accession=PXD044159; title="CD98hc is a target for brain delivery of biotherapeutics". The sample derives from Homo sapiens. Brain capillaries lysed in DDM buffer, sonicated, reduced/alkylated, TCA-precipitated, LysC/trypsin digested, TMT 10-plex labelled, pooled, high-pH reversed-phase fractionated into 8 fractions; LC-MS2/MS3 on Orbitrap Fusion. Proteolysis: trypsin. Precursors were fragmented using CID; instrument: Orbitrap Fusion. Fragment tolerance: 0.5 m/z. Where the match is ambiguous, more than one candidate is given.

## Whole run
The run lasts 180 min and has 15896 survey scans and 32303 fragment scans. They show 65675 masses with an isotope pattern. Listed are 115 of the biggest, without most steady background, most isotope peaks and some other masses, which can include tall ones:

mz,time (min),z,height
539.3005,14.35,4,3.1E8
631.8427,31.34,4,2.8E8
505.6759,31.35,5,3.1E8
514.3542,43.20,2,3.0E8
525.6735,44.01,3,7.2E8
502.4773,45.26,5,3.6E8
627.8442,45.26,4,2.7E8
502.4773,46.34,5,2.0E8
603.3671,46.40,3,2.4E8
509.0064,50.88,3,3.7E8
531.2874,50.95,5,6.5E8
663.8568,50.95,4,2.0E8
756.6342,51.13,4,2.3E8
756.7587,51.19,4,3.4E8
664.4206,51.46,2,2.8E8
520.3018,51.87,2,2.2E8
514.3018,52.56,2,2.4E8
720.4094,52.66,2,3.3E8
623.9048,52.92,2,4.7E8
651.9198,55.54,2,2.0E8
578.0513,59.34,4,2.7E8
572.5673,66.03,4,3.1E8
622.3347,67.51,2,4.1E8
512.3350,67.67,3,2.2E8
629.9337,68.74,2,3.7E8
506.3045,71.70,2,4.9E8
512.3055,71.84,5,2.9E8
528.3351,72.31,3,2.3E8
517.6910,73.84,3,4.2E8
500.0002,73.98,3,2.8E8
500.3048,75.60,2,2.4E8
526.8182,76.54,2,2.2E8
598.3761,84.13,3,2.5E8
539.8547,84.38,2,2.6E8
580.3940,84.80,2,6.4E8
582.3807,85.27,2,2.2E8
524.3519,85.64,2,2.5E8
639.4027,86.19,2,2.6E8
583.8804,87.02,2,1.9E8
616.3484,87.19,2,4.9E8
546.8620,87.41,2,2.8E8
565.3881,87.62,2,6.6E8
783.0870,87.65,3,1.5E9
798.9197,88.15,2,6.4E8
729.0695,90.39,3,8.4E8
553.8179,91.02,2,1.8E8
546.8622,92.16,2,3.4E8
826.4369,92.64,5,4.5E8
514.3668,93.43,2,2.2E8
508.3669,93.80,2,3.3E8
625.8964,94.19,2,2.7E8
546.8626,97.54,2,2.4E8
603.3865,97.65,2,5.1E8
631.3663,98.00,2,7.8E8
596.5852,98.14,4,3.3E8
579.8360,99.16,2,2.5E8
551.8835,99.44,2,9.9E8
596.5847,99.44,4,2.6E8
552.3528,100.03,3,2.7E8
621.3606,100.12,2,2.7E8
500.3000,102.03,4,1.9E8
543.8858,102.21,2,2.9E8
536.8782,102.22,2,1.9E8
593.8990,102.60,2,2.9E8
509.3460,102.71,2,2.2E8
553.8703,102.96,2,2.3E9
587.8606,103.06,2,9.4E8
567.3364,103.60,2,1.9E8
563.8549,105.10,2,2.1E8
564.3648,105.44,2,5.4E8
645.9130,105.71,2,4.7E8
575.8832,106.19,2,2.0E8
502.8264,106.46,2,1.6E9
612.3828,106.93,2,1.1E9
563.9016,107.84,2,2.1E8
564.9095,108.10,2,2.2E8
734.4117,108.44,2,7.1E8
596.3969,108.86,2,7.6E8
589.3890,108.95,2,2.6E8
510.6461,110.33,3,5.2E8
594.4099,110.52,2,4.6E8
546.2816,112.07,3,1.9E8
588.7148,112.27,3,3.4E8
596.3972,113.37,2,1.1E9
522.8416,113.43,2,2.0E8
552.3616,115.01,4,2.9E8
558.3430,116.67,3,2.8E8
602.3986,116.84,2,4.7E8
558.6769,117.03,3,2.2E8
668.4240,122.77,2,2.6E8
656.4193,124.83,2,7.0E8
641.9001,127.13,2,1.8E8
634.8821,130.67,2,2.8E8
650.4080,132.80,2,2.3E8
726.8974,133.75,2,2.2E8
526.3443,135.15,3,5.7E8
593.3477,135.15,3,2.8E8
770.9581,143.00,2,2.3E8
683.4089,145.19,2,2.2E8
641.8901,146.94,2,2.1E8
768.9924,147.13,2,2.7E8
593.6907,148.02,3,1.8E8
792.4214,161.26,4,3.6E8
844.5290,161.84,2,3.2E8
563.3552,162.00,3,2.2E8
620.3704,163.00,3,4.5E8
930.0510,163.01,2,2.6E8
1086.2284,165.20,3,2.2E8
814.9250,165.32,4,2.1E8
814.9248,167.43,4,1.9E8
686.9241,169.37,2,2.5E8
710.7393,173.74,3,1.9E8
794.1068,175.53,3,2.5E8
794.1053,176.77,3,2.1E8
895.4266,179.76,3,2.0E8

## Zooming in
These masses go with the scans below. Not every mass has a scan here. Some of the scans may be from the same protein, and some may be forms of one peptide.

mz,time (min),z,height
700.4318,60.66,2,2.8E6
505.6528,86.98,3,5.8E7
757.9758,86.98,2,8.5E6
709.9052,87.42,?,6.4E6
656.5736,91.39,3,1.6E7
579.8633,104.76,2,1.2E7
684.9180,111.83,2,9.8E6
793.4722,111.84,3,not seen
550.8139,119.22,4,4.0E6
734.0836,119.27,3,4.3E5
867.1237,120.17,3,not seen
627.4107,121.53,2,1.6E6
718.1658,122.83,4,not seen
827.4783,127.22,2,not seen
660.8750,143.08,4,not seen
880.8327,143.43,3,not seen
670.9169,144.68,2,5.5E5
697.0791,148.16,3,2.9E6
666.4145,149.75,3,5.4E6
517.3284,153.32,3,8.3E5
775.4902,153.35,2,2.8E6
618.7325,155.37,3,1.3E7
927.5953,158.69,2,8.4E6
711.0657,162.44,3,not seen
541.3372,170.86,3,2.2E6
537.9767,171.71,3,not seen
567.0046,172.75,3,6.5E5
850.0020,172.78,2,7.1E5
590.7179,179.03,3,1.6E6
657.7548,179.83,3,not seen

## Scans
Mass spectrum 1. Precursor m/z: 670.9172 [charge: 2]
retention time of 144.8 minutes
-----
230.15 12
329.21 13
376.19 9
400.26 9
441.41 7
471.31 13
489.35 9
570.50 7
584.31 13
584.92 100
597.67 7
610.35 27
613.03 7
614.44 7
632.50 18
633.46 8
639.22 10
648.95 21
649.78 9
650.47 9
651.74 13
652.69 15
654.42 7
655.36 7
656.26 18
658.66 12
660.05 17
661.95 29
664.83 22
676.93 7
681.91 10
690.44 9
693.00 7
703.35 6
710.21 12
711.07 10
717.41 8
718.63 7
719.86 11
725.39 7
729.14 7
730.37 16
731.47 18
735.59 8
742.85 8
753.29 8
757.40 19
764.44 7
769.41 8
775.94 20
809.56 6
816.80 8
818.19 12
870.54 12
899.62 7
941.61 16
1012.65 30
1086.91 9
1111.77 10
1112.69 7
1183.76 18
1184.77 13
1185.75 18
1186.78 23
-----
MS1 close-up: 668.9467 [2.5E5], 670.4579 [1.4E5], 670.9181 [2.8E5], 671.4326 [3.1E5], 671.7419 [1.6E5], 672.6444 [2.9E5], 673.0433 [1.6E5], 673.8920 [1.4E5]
Best hit: [TMT6plex]-VAALFPALRPG
Posterior probability: 0.99
Alternative assignments: none close
Fragment matches: {"329.21": "y3 or b1", "400.26": "b2", "471.31": "b3", "584.31": "b4", "584.92": "b9++", "610.35": "y6", "661.95": "precursor-H2O++", "731.47": "b5", "757.40": "y7", "870.54": "y8", "899.62": "b7", "941.61": "y9", "1012.65": "b8 or y10"}

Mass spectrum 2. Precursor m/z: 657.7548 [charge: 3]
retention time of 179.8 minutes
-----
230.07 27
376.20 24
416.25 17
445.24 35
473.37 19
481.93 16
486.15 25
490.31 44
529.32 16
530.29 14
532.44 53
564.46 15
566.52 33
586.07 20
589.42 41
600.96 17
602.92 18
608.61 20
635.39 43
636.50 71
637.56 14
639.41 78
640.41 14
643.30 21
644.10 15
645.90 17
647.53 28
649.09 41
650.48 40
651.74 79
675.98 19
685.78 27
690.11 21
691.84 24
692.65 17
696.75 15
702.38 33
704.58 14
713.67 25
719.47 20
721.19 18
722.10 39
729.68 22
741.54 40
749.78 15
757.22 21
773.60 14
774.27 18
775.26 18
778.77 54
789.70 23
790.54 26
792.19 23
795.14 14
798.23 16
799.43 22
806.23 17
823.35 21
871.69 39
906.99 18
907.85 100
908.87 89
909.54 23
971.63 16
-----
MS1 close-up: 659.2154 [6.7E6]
Best hit: [TMT6plex]-WLGFRVPLAIVNK[TMT6plex]
Posterior probability: 0.90
Alternative assignments: none close
Fragment matches: {"376.20": "y1", "416.25": "b1", "445.24": "b5++", "490.31": "y2", "529.32": "b2", "589.42": "y3", "635.39": "b9++", "651.74": "precursor-H2O+++", "691.84": "b10++", "702.38": "y4", "722.10": "y11++", "741.54": "b11++", "773.60": "y5", "778.77": "y12++"}

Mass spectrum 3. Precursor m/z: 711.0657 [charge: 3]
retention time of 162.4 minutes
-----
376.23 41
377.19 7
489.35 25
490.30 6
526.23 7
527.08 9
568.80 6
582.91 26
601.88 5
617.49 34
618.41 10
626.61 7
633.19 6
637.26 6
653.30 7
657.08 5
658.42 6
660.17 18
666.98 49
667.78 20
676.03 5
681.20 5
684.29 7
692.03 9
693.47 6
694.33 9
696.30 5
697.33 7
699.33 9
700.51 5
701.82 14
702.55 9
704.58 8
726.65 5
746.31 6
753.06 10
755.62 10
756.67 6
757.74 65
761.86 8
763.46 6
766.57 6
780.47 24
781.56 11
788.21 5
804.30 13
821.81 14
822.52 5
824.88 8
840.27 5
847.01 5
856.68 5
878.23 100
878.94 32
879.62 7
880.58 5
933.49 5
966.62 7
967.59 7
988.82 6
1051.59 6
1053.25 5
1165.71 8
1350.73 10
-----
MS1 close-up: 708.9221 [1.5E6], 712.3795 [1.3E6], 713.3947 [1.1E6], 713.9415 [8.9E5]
Best hit: [TMT6plex]-FVAWM[Oxidation]NGLSVYQIK[TMT6plex] at M+1
Posterior probability: 0.98
Alternative assignments: none close
Fragment matches: {"376.23": "y1", "489.35": "y2", "490.30": "y2 isotope", "526.23": "b7++", "568.80": "y8++", "582.91": "b8++", "617.49": "y3", "618.41": "y3 isotope", "666.98": "b10-H2O++", "676.03": "b10++", "699.33": "y10++", "757.74": "b11++", "763.46": "y4-NH3", "780.47": "y4", "781.56": "y4 isotope", "821.81": "b12++", "878.23": "b13++", "879.62": "y5", "966.62": "y6", "1051.59": "b7", "1350.73": "b10"}

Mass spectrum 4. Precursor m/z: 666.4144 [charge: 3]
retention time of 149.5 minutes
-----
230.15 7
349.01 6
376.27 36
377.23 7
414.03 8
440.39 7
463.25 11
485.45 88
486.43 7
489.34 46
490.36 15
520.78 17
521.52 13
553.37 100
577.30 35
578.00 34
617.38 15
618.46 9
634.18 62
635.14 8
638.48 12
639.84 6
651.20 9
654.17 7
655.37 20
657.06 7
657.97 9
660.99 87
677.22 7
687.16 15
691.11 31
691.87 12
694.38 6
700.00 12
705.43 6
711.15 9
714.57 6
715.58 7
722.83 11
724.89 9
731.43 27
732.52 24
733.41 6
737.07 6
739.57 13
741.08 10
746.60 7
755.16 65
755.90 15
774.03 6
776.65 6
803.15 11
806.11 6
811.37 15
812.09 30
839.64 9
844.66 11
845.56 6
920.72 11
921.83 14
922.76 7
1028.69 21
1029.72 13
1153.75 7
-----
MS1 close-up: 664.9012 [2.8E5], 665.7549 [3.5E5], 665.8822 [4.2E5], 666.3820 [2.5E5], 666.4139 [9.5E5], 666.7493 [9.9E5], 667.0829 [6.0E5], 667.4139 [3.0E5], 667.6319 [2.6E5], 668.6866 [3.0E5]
Best hit: [TMT6plex]-LRQNLDALLNQLK[TMT6plex]
Posterior probability: 0.99
Alternative assignments: none close
Fragment matches: {"376.27": "y1", "377.23": "y1 isotope", "485.45": "b6++", "489.34": "y2", "490.36": "y2 isotope", "520.78": "b7++", "577.30": "b8++", "617.38": "y3", "634.18": "b9++", "691.11": "b10++", "731.43": "y4", "741.08": "y11-H2O++", "755.16": "b11++", "811.37": "b12++", "844.66": "y5", "845.56": "y5 isotope", "1028.69": "y7", "1029.72": "y7 isotope", "1153.75": "b8"}

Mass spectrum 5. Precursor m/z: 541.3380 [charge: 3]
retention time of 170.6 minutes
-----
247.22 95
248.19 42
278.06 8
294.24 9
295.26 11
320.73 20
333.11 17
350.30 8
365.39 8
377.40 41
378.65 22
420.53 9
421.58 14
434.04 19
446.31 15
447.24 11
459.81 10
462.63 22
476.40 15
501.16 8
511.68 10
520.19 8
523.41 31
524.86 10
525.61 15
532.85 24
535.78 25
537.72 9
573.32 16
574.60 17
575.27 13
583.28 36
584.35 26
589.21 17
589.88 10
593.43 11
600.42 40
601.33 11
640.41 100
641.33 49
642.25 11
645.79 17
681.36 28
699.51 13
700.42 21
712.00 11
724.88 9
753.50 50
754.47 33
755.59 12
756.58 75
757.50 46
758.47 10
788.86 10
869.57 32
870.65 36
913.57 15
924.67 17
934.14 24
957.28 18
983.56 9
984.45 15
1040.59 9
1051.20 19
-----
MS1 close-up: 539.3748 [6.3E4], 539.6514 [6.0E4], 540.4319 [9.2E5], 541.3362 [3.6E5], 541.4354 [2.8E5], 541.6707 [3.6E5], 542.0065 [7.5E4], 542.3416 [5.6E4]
Best hit: [TMT6plex]-IASVVGILGHLASR
Posterior probability: 0.99
Alternative assignments: none close
Fragment matches: {"320.73": "y6++", "333.11": "y3", "377.40": "y7++", "434.04": "y8++", "446.31": "y4", "462.63": "y9++", "520.19": "b9++", "583.28": "y5", "589.21": "b10++", "600.42": "b4", "601.33": "b4 isotope", "640.41": "y6", "641.33": "y6 isotope", "645.79": "b11++", "699.51": "b5", "753.50": "y7", "756.58": "b6", "757.50": "b6 isotope", "869.57": "b7"}

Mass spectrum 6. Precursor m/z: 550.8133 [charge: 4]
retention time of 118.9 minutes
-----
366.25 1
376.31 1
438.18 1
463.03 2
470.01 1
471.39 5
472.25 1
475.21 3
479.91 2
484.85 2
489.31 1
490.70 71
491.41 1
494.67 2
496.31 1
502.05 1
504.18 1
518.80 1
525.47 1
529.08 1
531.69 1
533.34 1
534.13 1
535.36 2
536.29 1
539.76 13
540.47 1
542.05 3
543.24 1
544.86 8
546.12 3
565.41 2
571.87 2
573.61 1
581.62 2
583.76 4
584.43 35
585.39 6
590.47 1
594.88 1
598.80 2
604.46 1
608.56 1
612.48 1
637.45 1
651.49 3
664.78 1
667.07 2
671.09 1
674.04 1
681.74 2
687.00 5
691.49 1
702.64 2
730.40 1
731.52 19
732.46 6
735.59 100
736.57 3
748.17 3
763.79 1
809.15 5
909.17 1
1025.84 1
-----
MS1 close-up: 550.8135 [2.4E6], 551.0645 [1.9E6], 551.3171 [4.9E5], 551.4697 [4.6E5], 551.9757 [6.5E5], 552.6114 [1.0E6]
Against scan 1, the neutral mass is about 859.40 Da heavier. Recurring here: scan 1's b3, b4 and b5.
Best hit: [TMT6plex]-VAALFPALRPGGFQAHYR
Posterior probability: 0.99
Alternative assignments: none close
Fragment matches: {"471.39": "b3", "472.25": "b3 isotope", "475.21": "y3", "490.70": "y13+++", "539.76": "y14+++", "584.43": "b4", "585.39": "b4 isotope", "651.49": "y11++", "687.00": "y12++", "731.52": "b5", "732.46": "b5 isotope", "735.59": "y13++", "809.15": "y14++"}

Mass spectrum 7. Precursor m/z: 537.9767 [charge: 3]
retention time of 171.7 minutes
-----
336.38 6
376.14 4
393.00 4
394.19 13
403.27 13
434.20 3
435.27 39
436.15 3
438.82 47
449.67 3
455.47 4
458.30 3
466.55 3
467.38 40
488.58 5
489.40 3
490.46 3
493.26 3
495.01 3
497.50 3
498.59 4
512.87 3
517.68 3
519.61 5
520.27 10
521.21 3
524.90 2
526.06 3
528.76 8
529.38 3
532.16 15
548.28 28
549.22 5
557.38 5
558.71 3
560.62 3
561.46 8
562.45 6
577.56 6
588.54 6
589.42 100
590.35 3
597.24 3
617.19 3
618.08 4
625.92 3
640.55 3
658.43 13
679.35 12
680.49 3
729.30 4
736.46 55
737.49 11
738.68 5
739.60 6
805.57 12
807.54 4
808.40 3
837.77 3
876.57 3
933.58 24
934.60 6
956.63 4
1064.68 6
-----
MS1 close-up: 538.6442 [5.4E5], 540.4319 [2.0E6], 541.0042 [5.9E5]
Best hit: [TMT6plex]-TLITFAGMIPYR
Posterior probability: 0.99
Alternative assignments: none close
Fragment matches: {"403.27": "b5++", "435.27": "y3", "436.15": "y3 isotope", "438.82": "b6++", "467.38": "b7++", "529.38": "a3", "532.16": "precursor-H2O+++", "548.28": "y4", "549.22": "y4 isotope", "557.38": "b3", "589.42": "b9++", "658.43": "b4", "679.35": "y5", "680.49": "y5 isotope", "736.46": "y6", "737.49": "y6 isotope", "805.57": "b5", "807.54": "y7", "876.57": "b6", "933.58": "b7", "934.60": "b7 isotope", "1064.68": "b8"}

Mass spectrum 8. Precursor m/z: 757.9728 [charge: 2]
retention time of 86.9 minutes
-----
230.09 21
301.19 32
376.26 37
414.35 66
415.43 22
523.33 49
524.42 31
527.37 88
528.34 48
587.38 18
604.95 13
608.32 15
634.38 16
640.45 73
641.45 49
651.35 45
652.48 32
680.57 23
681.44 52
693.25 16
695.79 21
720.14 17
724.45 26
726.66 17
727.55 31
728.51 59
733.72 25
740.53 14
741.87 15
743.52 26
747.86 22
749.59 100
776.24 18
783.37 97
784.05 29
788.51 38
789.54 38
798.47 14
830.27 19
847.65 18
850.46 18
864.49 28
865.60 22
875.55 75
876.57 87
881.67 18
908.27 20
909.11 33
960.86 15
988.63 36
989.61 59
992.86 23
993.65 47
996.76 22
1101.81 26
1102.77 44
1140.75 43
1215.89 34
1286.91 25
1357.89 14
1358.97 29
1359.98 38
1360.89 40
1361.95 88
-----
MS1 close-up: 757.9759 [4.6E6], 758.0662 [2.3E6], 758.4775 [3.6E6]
Best hit: [TMT6plex]-ALLLSHQFK[TMT6plex]
Posterior probability: 0.90
Alternative assignments: none close
Fragment matches: {"301.19": "b1", "376.26": "y1", "414.35": "b2", "415.43": "b2 isotope", "523.33": "y2", "527.37": "b3", "634.38": "y3-NH3", "640.45": "b4", "651.35": "y3", "727.55": "b5", "788.51": "y4", "864.49": "b6", "875.55": "y5", "988.63": "y6"}

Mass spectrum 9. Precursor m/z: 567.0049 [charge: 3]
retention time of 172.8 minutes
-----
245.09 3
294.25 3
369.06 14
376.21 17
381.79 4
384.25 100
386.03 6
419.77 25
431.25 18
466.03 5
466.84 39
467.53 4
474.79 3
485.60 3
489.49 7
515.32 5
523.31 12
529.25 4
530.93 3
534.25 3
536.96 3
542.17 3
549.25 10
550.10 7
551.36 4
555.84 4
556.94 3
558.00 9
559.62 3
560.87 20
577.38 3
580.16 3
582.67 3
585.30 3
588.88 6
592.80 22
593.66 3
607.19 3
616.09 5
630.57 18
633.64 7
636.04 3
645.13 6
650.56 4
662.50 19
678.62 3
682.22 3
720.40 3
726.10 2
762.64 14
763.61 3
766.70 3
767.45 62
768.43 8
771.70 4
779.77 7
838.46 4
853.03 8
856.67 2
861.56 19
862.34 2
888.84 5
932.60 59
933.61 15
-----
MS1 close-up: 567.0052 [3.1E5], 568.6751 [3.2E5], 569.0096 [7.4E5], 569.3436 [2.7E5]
Best hit: [TMT6plex]-FISNAVAPFFK[TMT6plex]
Posterior probability: 0.99
Alternative assignments: none close
Fragment matches: {"376.21": "y1", "381.79": "b5++", "384.25": "y4++", "419.77": "y5++", "431.25": "b6++", "466.84": "b7++", "515.32": "b8++", "523.31": "y2", "577.38": "b3", "588.88": "b9++", "767.45": "y4", "768.43": "y4 isotope", "838.46": "y5", "861.56": "b6", "932.60": "b7", "933.61": "b7 isotope"}

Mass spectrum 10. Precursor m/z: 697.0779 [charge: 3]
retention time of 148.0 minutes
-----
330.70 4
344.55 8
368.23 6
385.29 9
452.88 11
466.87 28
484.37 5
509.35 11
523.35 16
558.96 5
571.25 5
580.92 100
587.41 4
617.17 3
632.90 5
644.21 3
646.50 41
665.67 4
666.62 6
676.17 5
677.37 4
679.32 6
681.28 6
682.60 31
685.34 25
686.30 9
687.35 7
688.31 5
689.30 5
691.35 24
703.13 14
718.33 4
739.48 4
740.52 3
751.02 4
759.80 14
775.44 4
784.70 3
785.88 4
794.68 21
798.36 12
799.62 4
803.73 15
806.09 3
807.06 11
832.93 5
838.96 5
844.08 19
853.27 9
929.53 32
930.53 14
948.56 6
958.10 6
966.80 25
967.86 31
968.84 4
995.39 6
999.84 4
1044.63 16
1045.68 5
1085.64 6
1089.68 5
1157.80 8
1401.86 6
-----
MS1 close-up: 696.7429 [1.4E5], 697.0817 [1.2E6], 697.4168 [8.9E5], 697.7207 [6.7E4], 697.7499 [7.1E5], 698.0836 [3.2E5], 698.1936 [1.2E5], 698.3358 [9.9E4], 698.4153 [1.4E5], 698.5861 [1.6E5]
Best hit: [TMT6plex]-K[TMT6plex]TPFIDMINSVPLR
Posterior probability: 0.99
Alternative assignments: none close
Fragment matches: {"344.55": "b2++", "368.23": "y3-NH3", "385.29": "y3", "466.87": "b4++", "484.37": "y4", "571.25": "y5", "580.92": "b6++", "587.41": "b1", "646.50": "b7++", "685.34": "y6", "686.30": "y6 isotope", "691.35": "precursor-H2O+++", "703.13": "b8++", "759.80": "b9++", "794.68": "b10-H2O++", "798.36": "y7", "803.73": "b10++", "844.08": "b11-H2O++", "853.27": "b11++", "929.53": "y8", "930.53": "y8 isotope", "958.10": "b13++", "1044.63": "y9", "1157.80": "y10", "1401.86": "y12"}

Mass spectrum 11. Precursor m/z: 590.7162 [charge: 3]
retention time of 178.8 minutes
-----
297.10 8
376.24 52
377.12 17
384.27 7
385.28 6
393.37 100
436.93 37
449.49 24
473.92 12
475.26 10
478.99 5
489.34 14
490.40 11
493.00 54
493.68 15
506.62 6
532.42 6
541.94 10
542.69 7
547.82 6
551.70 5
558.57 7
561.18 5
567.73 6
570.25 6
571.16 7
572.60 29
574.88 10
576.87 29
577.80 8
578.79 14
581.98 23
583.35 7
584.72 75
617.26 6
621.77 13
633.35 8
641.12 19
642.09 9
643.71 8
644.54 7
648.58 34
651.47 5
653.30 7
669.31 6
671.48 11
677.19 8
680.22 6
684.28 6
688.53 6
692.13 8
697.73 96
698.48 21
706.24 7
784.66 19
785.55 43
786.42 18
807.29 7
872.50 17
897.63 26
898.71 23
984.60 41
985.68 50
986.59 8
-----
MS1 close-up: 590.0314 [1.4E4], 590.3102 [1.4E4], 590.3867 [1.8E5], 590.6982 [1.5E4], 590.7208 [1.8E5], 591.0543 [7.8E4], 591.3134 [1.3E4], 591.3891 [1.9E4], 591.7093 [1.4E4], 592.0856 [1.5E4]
Best hit: [TMT6plex]-ILNTLLSPAQLK[TMT6plex] at M+1
Posterior probability: 0.90
Alternative assignments: none close
Fragment matches: {"376.24": "y1", "377.12": "y1 isotope", "393.37": "y5++", "436.93": "y6++", "449.49": "b6++", "489.34": "y2", "493.00": "b7++", "493.68": "y7++", "532.42": "b8-H2O++", "570.25": "b3", "576.87": "b9++", "584.72": "precursor-H2O+++", "641.12": "b10++", "648.58": "y10-H2O++", "671.48": "b4", "697.73": "b11++", "784.66": "b5", "785.55": "y5", "786.42": "y5 isotope", "872.50": "y6", "897.63": "b6", "984.60": "b7", "985.68": "y7", "986.59": "y7 isotope"}

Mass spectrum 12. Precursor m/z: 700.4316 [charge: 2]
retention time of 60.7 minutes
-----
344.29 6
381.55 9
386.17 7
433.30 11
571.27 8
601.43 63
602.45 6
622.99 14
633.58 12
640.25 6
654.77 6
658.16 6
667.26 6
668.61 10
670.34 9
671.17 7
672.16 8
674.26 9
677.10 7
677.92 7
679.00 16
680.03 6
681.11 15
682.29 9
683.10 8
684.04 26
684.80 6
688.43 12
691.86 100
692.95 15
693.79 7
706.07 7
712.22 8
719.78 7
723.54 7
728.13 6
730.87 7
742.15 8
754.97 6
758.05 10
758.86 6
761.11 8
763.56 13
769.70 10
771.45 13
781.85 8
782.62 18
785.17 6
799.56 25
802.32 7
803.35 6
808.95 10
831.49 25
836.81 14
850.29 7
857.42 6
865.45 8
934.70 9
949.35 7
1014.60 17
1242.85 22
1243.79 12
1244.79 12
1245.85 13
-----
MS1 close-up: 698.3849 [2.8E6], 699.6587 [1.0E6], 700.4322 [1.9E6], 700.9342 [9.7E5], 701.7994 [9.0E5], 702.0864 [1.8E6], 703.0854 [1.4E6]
Best hit: [TMT6plex]-RNWIPAGK[TMT6plex]
Posterior probability: 0.90
Alternative assignments: none close
Fragment matches: {"386.17": "b1", "433.30": "y2", "601.43": "y4", "602.45": "y4 isotope", "691.86": "precursor-H2O++", "799.56": "b4", "1014.60": "y7"}

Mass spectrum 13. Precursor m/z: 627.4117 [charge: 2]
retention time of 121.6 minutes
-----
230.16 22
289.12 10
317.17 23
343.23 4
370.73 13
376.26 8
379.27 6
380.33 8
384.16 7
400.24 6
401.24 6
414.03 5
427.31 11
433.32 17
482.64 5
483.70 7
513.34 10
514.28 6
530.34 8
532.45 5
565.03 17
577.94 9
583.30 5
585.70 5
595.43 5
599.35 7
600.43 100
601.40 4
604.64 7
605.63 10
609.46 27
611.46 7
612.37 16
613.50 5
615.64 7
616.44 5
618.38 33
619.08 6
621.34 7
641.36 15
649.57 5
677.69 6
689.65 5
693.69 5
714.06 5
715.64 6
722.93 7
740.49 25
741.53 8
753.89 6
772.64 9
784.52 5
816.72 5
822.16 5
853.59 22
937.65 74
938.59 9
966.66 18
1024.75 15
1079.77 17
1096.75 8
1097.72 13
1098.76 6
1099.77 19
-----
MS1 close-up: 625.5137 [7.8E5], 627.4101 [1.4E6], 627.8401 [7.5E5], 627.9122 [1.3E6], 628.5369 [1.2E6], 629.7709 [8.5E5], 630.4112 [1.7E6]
Best hit: [TMT6plex]-SPVQVILLR
Posterior probability: 0.99
Alternative assignments: none close
Fragment matches: {"289.12": "a1", "317.17": "b1", "401.24": "y3", "513.34": "b3", "595.43": "y5-H2O", "618.38": "precursor-H2O++", "641.36": "b4", "740.49": "b5", "741.53": "y6", "853.59": "b6", "937.65": "y8", "938.59": "y8 isotope", "966.66": "b7", "1079.77": "b8"}

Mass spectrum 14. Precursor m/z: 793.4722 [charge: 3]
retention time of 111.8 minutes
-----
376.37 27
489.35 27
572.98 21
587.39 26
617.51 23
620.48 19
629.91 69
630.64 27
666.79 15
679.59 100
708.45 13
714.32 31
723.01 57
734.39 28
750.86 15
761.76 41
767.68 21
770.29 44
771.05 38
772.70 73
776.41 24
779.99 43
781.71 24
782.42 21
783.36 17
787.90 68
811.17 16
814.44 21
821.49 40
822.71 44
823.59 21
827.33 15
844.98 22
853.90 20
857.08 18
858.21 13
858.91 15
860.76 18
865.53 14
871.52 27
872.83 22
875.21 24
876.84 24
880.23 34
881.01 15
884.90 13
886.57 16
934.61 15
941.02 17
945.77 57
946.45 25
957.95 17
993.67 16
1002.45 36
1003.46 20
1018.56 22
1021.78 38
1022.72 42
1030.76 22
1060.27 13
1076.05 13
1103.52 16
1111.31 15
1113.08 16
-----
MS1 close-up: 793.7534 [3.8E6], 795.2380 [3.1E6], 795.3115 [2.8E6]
Best hit: [TMT6plex]-K[TMT6plex]PFQANNVSLSNMIK[TMT6plex]
Posterior probability: 0.90
Alternative assignments: none close
Fragment matches: {"376.37": "y1", "489.35": "y2", "572.98": "b6++", "587.39": "b1", "620.48": "y3", "629.91": "b7++", "679.59": "b8++", "723.01": "b9++", "734.39": "y4", "821.49": "y5", "880.23": "b12++", "934.61": "y6", "945.77": "b13++", "1002.45": "b14++", "1021.78": "y7", "1030.76": "b5"}

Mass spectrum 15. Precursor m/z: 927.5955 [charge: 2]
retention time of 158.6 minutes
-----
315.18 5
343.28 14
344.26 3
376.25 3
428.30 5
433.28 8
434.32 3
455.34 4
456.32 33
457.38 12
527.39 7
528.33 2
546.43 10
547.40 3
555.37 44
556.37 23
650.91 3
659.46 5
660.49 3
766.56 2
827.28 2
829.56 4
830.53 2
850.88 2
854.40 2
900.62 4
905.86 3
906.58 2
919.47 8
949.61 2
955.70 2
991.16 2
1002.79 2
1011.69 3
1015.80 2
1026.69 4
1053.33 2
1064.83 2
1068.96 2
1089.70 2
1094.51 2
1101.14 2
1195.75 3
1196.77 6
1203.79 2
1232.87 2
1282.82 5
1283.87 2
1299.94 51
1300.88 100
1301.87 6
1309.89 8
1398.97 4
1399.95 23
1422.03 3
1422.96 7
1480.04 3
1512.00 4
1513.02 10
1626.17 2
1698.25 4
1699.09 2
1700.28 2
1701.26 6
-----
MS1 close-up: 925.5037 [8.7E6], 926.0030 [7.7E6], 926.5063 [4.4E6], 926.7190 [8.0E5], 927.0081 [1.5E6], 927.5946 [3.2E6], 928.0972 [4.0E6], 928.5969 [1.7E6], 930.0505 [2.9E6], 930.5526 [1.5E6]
Best hit: [TMT6plex]-IIVPNSTAGLIIGK[TMT6plex]
Posterior probability: 0.50
Alternative assignments: [TMT6plex]-LIVPNSTAGLIIGK[TMT6plex] (confidence 0.50)
Fragment matches, taking the likeliest candidate: {"315.18": "a1", "343.28": "b1", "376.25": "y1", "428.30": "a2", "433.28": "y2", "434.32": "y2 isotope", "456.32": "b2", "457.38": "b2 isotope", "527.39": "a3", "546.43": "y3", "547.40": "y3 isotope", "555.37": "b3", "659.46": "y4", "766.56": "b5", "829.56": "y6", "830.53": "y6 isotope", "900.62": "y7", "919.47": "precursor-NH3++", "1195.75": "b10", "1282.82": "y11-NH3", "1283.87": "y11-NH3 isotope", "1299.94": "y11", "1398.97": "y12", "1422.03": "b12", "1512.00": "y13"}

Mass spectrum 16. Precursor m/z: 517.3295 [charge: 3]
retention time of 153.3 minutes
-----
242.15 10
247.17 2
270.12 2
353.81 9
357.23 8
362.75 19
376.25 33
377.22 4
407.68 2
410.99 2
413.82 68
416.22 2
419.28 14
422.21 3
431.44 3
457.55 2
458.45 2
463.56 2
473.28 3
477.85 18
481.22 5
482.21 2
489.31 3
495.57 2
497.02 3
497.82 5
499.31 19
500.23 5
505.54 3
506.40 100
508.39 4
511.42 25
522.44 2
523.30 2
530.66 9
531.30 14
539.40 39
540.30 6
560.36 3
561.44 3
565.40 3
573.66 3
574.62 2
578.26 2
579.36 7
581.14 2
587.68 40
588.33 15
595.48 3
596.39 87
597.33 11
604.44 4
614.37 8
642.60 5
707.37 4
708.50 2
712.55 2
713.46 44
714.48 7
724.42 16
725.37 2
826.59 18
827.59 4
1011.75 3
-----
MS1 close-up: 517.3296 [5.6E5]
Best hit: [TMT6plex]-LLSAVLQGYK[TMT6plex]
Posterior probability: 0.99
Alternative assignments: none close
Fragment matches: {"357.23": "b5++", "362.75": "y4++", "376.25": "y1", "377.22": "y1 isotope", "413.82": "b6++", "419.28": "y5++", "477.85": "b7++", "506.40": "b8++", "511.42": "precursor-H2O+++", "539.40": "y2", "540.30": "y2 isotope", "587.68": "b9++", "596.39": "y3", "597.33": "y3 isotope", "604.44": "y9++", "614.37": "b4", "707.37": "y4-NH3", "708.50": "y4-NH3 isotope", "713.46": "b5", "714.48": "b5 isotope", "724.42": "y4", "725.37": "y4 isotope", "826.59": "b6", "827.59": "b6 isotope", "1011.75": "b8"}

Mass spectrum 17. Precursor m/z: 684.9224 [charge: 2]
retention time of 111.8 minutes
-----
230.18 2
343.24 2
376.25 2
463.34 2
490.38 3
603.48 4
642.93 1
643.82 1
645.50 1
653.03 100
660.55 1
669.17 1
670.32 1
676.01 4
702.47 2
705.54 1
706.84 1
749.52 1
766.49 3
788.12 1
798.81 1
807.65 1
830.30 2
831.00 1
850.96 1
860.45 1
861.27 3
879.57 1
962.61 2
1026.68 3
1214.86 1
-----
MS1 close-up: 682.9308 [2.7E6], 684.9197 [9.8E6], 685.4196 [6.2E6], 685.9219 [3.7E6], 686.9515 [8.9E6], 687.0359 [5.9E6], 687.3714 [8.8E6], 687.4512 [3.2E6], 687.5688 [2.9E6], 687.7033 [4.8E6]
Best hit: [TMT6plex]-LFIGM[Oxidation]VSK[TMT6plex]
Posterior probability: 0.90
Alternative assignments: none close
Fragment matches: {"463.34": "y2", "490.38": "b2", "603.48": "b3", "676.01": "precursor-H2O++", "766.49": "y5", "1026.68": "y7"}

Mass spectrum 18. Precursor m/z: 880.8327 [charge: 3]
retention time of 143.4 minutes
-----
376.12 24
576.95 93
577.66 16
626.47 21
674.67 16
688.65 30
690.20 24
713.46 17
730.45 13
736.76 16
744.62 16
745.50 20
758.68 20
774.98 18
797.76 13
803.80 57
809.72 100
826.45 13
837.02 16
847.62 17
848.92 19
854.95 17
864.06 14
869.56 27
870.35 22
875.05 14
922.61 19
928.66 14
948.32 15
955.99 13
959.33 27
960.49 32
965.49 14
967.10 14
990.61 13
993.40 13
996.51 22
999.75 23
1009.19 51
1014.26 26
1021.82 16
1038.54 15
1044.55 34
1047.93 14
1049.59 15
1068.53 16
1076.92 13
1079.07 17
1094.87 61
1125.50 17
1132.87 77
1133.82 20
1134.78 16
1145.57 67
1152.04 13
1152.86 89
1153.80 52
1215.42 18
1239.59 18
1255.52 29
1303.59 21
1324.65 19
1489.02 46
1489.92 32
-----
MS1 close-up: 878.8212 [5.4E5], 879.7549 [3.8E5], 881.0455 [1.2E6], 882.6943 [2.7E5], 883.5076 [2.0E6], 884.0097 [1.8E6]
Best hit: TLHTTASNWLHLIPQTLSHLK[TMT6plex]
Posterior probability: 0.99
Alternative assignments: none close
Fragment matches: {"576.95": "y8++", "626.47": "y3", "688.65": "b12++", "690.20": "y10++", "713.46": "y4", "730.45": "y17+++", "758.68": "y11++", "809.72": "y19+++", "826.45": "b8 or y5", "875.05": "precursor-H2O+++", "965.49": "y14++", "1044.55": "y16++", "1076.92": "b19++", "1094.87": "y17++", "1125.50": "b10", "1132.87": "b20++", "1145.57": "y18++", "1152.86": "y8", "1153.80": "y8 isotope", "1489.02": "b13", "1489.92": "b13 isotope"}

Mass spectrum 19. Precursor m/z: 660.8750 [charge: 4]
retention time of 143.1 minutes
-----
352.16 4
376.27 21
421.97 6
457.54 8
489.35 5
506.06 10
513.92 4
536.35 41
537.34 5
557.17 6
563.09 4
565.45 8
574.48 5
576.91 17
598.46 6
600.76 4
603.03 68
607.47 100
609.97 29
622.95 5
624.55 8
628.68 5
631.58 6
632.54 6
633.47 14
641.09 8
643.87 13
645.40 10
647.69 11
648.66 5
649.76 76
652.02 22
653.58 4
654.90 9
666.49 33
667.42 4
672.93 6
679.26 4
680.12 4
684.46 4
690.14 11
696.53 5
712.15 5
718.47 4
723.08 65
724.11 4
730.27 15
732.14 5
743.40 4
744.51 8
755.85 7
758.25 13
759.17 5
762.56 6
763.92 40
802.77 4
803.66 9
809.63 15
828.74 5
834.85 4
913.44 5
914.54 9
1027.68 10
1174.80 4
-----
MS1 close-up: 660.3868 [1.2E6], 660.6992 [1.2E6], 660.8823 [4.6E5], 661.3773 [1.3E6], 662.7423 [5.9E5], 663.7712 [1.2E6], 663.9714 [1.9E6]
The same neutral mass as scan 18, in a different charge state and at about the same time. Shared peaks include scan 18's y8++, y10++ and y17+++.
Best hit: TLHTTASNWLHLIPQTLSHLK[TMT6plex]
Posterior probability: 0.99
Alternative assignments: none close
Fragment matches: {"352.16": "b3", "376.27": "y1", "489.35": "y2", "506.06": "y11+++", "536.35": "b5-H2O", "537.34": "b5-H2O isotope", "576.91": "y8++", "607.47": "b6-H2O", "633.47": "y9++", "690.14": "y10++", "730.27": "y17+++", "763.92": "y18+++", "809.63": "y19+++ or y5-NH3"}

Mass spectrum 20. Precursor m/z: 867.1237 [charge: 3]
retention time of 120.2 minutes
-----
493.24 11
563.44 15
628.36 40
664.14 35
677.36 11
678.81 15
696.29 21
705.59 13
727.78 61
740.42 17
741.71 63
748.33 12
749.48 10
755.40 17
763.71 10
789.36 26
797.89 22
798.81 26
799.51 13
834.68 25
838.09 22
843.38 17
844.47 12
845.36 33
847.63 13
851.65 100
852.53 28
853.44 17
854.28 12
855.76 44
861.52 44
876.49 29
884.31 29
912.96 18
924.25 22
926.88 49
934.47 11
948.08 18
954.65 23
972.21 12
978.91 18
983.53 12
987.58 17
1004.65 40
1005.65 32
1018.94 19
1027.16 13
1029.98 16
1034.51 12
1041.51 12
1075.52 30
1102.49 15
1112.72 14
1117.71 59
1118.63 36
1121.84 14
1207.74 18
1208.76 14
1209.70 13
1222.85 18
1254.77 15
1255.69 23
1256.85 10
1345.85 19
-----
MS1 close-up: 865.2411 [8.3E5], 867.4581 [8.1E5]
Best hit: [TMT6plex]-QNLFTTWSHHLQQANIQFR at M+1
Posterior probability: 0.55
Alternative assignments: [TMT6plex]-QNLFTTWSHHLQ[Deamidated]QANIQFR (confidence 0.20); [TMT6plex]-QNLFTTWSHHLQQ[Deamidated]ANIQFR (confidence 0.10); anything else (confidence 0.15)
Fragment matches, taking the likeliest candidate: {"563.44": "y4", "664.14": "b9-H2O++", "677.36": "y5", "741.71": "b10++", "748.33": "y6", "797.89": "b11++", "876.49": "y7", "934.47": "b6 or y15++", "987.58": "y8-NH3", "1004.65": "y8", "1005.65": "y8 isotope", "1018.94": "b15++", "1075.52": "b16++", "1117.71": "y9", "1118.63": "y9 isotope", "1207.74": "b8", "1208.76": "b8 isotope", "1254.77": "y10"}

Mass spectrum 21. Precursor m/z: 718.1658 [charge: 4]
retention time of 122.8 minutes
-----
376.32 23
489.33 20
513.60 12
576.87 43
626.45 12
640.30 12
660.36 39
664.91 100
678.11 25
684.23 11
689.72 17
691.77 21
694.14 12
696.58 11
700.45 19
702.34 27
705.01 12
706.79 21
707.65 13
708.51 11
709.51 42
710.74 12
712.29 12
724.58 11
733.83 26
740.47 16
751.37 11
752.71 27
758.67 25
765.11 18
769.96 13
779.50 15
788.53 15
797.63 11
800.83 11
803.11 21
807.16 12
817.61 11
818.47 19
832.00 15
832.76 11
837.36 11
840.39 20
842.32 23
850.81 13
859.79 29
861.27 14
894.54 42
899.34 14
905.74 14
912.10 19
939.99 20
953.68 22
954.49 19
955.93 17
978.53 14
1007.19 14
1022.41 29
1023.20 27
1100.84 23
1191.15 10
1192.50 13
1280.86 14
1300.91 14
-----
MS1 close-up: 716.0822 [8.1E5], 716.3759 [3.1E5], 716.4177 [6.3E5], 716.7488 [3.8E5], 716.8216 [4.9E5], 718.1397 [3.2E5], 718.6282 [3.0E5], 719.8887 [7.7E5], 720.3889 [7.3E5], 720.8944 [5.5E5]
Relative to scan 18, the neutral mass is about 229.16 Da heavier. Recurring here: that scan's y3, y8++ and y11++. Shifted by that mass, divided by the ion's charge: that scan's b12++ to 803.11, b19++ to 1191.15.
Best hit: [TMT6plex]-TLHTTASNWLHLIPQTLSHLK[TMT6plex]
Posterior probability: 0.80
Alternative assignments: anything else (confidence 0.20)
Fragment matches: {"376.32": "y1", "489.33": "y2", "576.87": "y8++", "626.45": "y3", "678.11": "b10++", "758.67": "y11++", "803.11": "b12++", "859.79": "b13++", "1191.15": "b19++"}

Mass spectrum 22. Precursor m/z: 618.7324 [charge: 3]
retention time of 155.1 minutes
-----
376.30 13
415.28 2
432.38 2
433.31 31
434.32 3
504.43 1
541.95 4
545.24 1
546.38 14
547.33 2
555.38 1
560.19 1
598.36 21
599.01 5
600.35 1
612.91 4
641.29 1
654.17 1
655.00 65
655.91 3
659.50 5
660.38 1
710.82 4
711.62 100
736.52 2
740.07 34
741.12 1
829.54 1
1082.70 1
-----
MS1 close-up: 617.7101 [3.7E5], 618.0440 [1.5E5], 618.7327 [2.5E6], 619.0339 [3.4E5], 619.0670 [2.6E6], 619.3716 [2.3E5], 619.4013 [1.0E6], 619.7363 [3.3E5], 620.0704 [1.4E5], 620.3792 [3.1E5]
Best hit: [TMT6plex]-IIVPNSTAGLIIGK[TMT6plex]
Posterior probability: 0.50
Alternative assignments: [TMT6plex]-LIVPNSTAGLIIGK[TMT6plex] (confidence 0.50)
Fragment matches, taking the likeliest candidate: {"376.30": "y1", "433.31": "y2", "434.32": "y2 isotope", "541.95": "b9++", "546.38": "y3", "547.33": "y3 isotope", "555.38": "b3", "598.36": "b10++", "612.91": "precursor-H2O+++", "655.00": "b11++", "659.50": "y4", "660.38": "y4 isotope", "711.62": "b12++", "740.07": "b13++"}

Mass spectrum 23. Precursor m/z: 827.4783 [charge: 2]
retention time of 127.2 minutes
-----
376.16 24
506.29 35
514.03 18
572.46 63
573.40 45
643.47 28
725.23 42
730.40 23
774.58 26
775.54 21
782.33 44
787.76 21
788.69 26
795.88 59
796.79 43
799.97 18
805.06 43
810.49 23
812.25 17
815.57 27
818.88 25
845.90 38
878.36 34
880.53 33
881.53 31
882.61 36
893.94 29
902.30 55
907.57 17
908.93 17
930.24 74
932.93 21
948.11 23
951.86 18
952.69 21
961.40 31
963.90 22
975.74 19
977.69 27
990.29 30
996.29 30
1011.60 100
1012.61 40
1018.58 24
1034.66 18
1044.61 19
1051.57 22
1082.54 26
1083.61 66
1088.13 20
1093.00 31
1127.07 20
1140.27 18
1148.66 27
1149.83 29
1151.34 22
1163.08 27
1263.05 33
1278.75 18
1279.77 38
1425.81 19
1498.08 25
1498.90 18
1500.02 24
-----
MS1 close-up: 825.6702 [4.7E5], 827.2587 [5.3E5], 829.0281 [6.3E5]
Best hit: [TMT6plex]-YLMSGVMAPVK[TMT6plex]
Posterior probability: 0.99
Alternative assignments: none close
Fragment matches: {"506.29": "b2", "572.46": "y3", "643.47": "y4", "774.58": "y5", "880.53": "b6", "1011.60": "b7", "1012.61": "b7 isotope", "1082.54": "b8", "1148.66": "y9", "1278.75": "b10"}

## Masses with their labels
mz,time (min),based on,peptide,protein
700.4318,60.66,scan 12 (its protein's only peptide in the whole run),[TMT6plex]-RNWIPAGK[TMT6plex],HOMER3 (rests on one peptide)
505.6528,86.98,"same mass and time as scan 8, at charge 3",[TMT6plex]-ALLLSHQFK[TMT6plex],TMEM201
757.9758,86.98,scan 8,[TMT6plex]-ALLLSHQFK[TMT6plex],TMEM201
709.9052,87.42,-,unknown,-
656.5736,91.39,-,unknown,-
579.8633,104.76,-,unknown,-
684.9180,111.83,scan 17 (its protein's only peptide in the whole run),[TMT6plex]-LFIGM[Oxidation]VSK[TMT6plex],CELF2 (rests on one peptide)
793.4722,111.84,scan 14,[TMT6plex]-K[TMT6plex]PFQANNVSLSNMIK[TMT6plex],GBA2
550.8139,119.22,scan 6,[TMT6plex]-VAALFPALRPGGFQAHYR,SQSTM1
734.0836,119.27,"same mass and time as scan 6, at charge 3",[TMT6plex]-VAALFPALRPGGFQAHYR,SQSTM1
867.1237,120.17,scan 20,[TMT6plex]-QNLFTTWSHHLQQANIQFR at M+1 (uncertain),"DYNC1H1, if the peptide is right"
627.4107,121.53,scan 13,[TMT6plex]-SPVQVILLR,TMEM201
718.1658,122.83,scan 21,[TMT6plex]-TLHTTASNWLHLIPQTLSHLK[TMT6plex] (uncertain),"DYNC1H1, if the peptide is right"
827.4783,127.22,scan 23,[TMT6plex]-YLMSGVMAPVK[TMT6plex],GBA2
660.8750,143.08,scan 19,TLHTTASNWLHLIPQTLSHLK[TMT6plex],DYNC1H1
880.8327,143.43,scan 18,TLHTTASNWLHLIPQTLSHLK[TMT6plex],DYNC1H1
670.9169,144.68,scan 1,[TMT6plex]-VAALFPALRPG,SQSTM1
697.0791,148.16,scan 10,[TMT6plex]-K[TMT6plex]TPFIDMINSVPLR,GBA2
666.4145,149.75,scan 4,[TMT6plex]-LRQNLDALLNQLK[TMT6plex],DYNC1H1
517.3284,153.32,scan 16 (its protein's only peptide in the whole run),[TMT6plex]-LLSAVLQGYK[TMT6plex],USHBP1 (rests on one peptide)
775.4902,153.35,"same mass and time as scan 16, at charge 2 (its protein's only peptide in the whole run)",[TMT6plex]-LLSAVLQGYK[TMT6plex],USHBP1 (rests on one peptide)
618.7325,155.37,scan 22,[TMT6plex]-IIVPNSTAGLIIGK[TMT6plex] (I or L uncertain),NOVA1 (or a close relative)
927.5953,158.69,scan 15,[TMT6plex]-IIVPNSTAGLIIGK[TMT6plex] (I or L uncertain),NOVA1 (or a close relative)
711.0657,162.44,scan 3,[TMT6plex]-FVAWM[Oxidation]NGLSVYQIK[TMT6plex] at M+1,DYNC1H1
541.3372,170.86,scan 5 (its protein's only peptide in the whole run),[TMT6plex]-IASVVGILGHLASR,INTS5 (rests on one peptide)
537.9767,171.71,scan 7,[TMT6plex]-TLITFAGMIPYR,NUP93
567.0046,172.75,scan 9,[TMT6plex]-FISNAVAPFFK[TMT6plex],DYNC1H1
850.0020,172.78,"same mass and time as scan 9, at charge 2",[TMT6plex]-FISNAVAPFFK[TMT6plex],DYNC1H1
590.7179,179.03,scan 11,[TMT6plex]-ILNTLLSPAQLK[TMT6plex] at M+1,-
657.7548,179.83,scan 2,[TMT6plex]-WLGFRVPLAIVNK[TMT6plex],DYNC1H1

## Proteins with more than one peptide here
- Scans 1 and 6: 2 peptides of Sequestosome-1 (SQSTM1, Q13501). These scans cover residues 51-68 of its 440 residues.
- Scans 2, 3, 4, 9, 18 and 19: 5 peptides of Cytoplasmic dynein 1 heavy chain 1 (DYNC1H1, Q14204). These scans cover residues 152-162, 755-767, 1359-1371, 2949-2962 and 4379-4399 of its 4646 residues. Scans 20 and 21 may belong here too.
- Scans 8 and 13: 2 peptides of Transmembrane protein 201 (TMEM201, Q5SNT2). These scans cover residues 184-192 and 210-218 of its 666 residues.
- Scans 10, 14 and 23: 3 peptides of Non-lysosomal glucosylceramidase (GBA2, Q9HCG7). These scans cover residues 99-113, 134-147 and 576-586 of its 927 residues.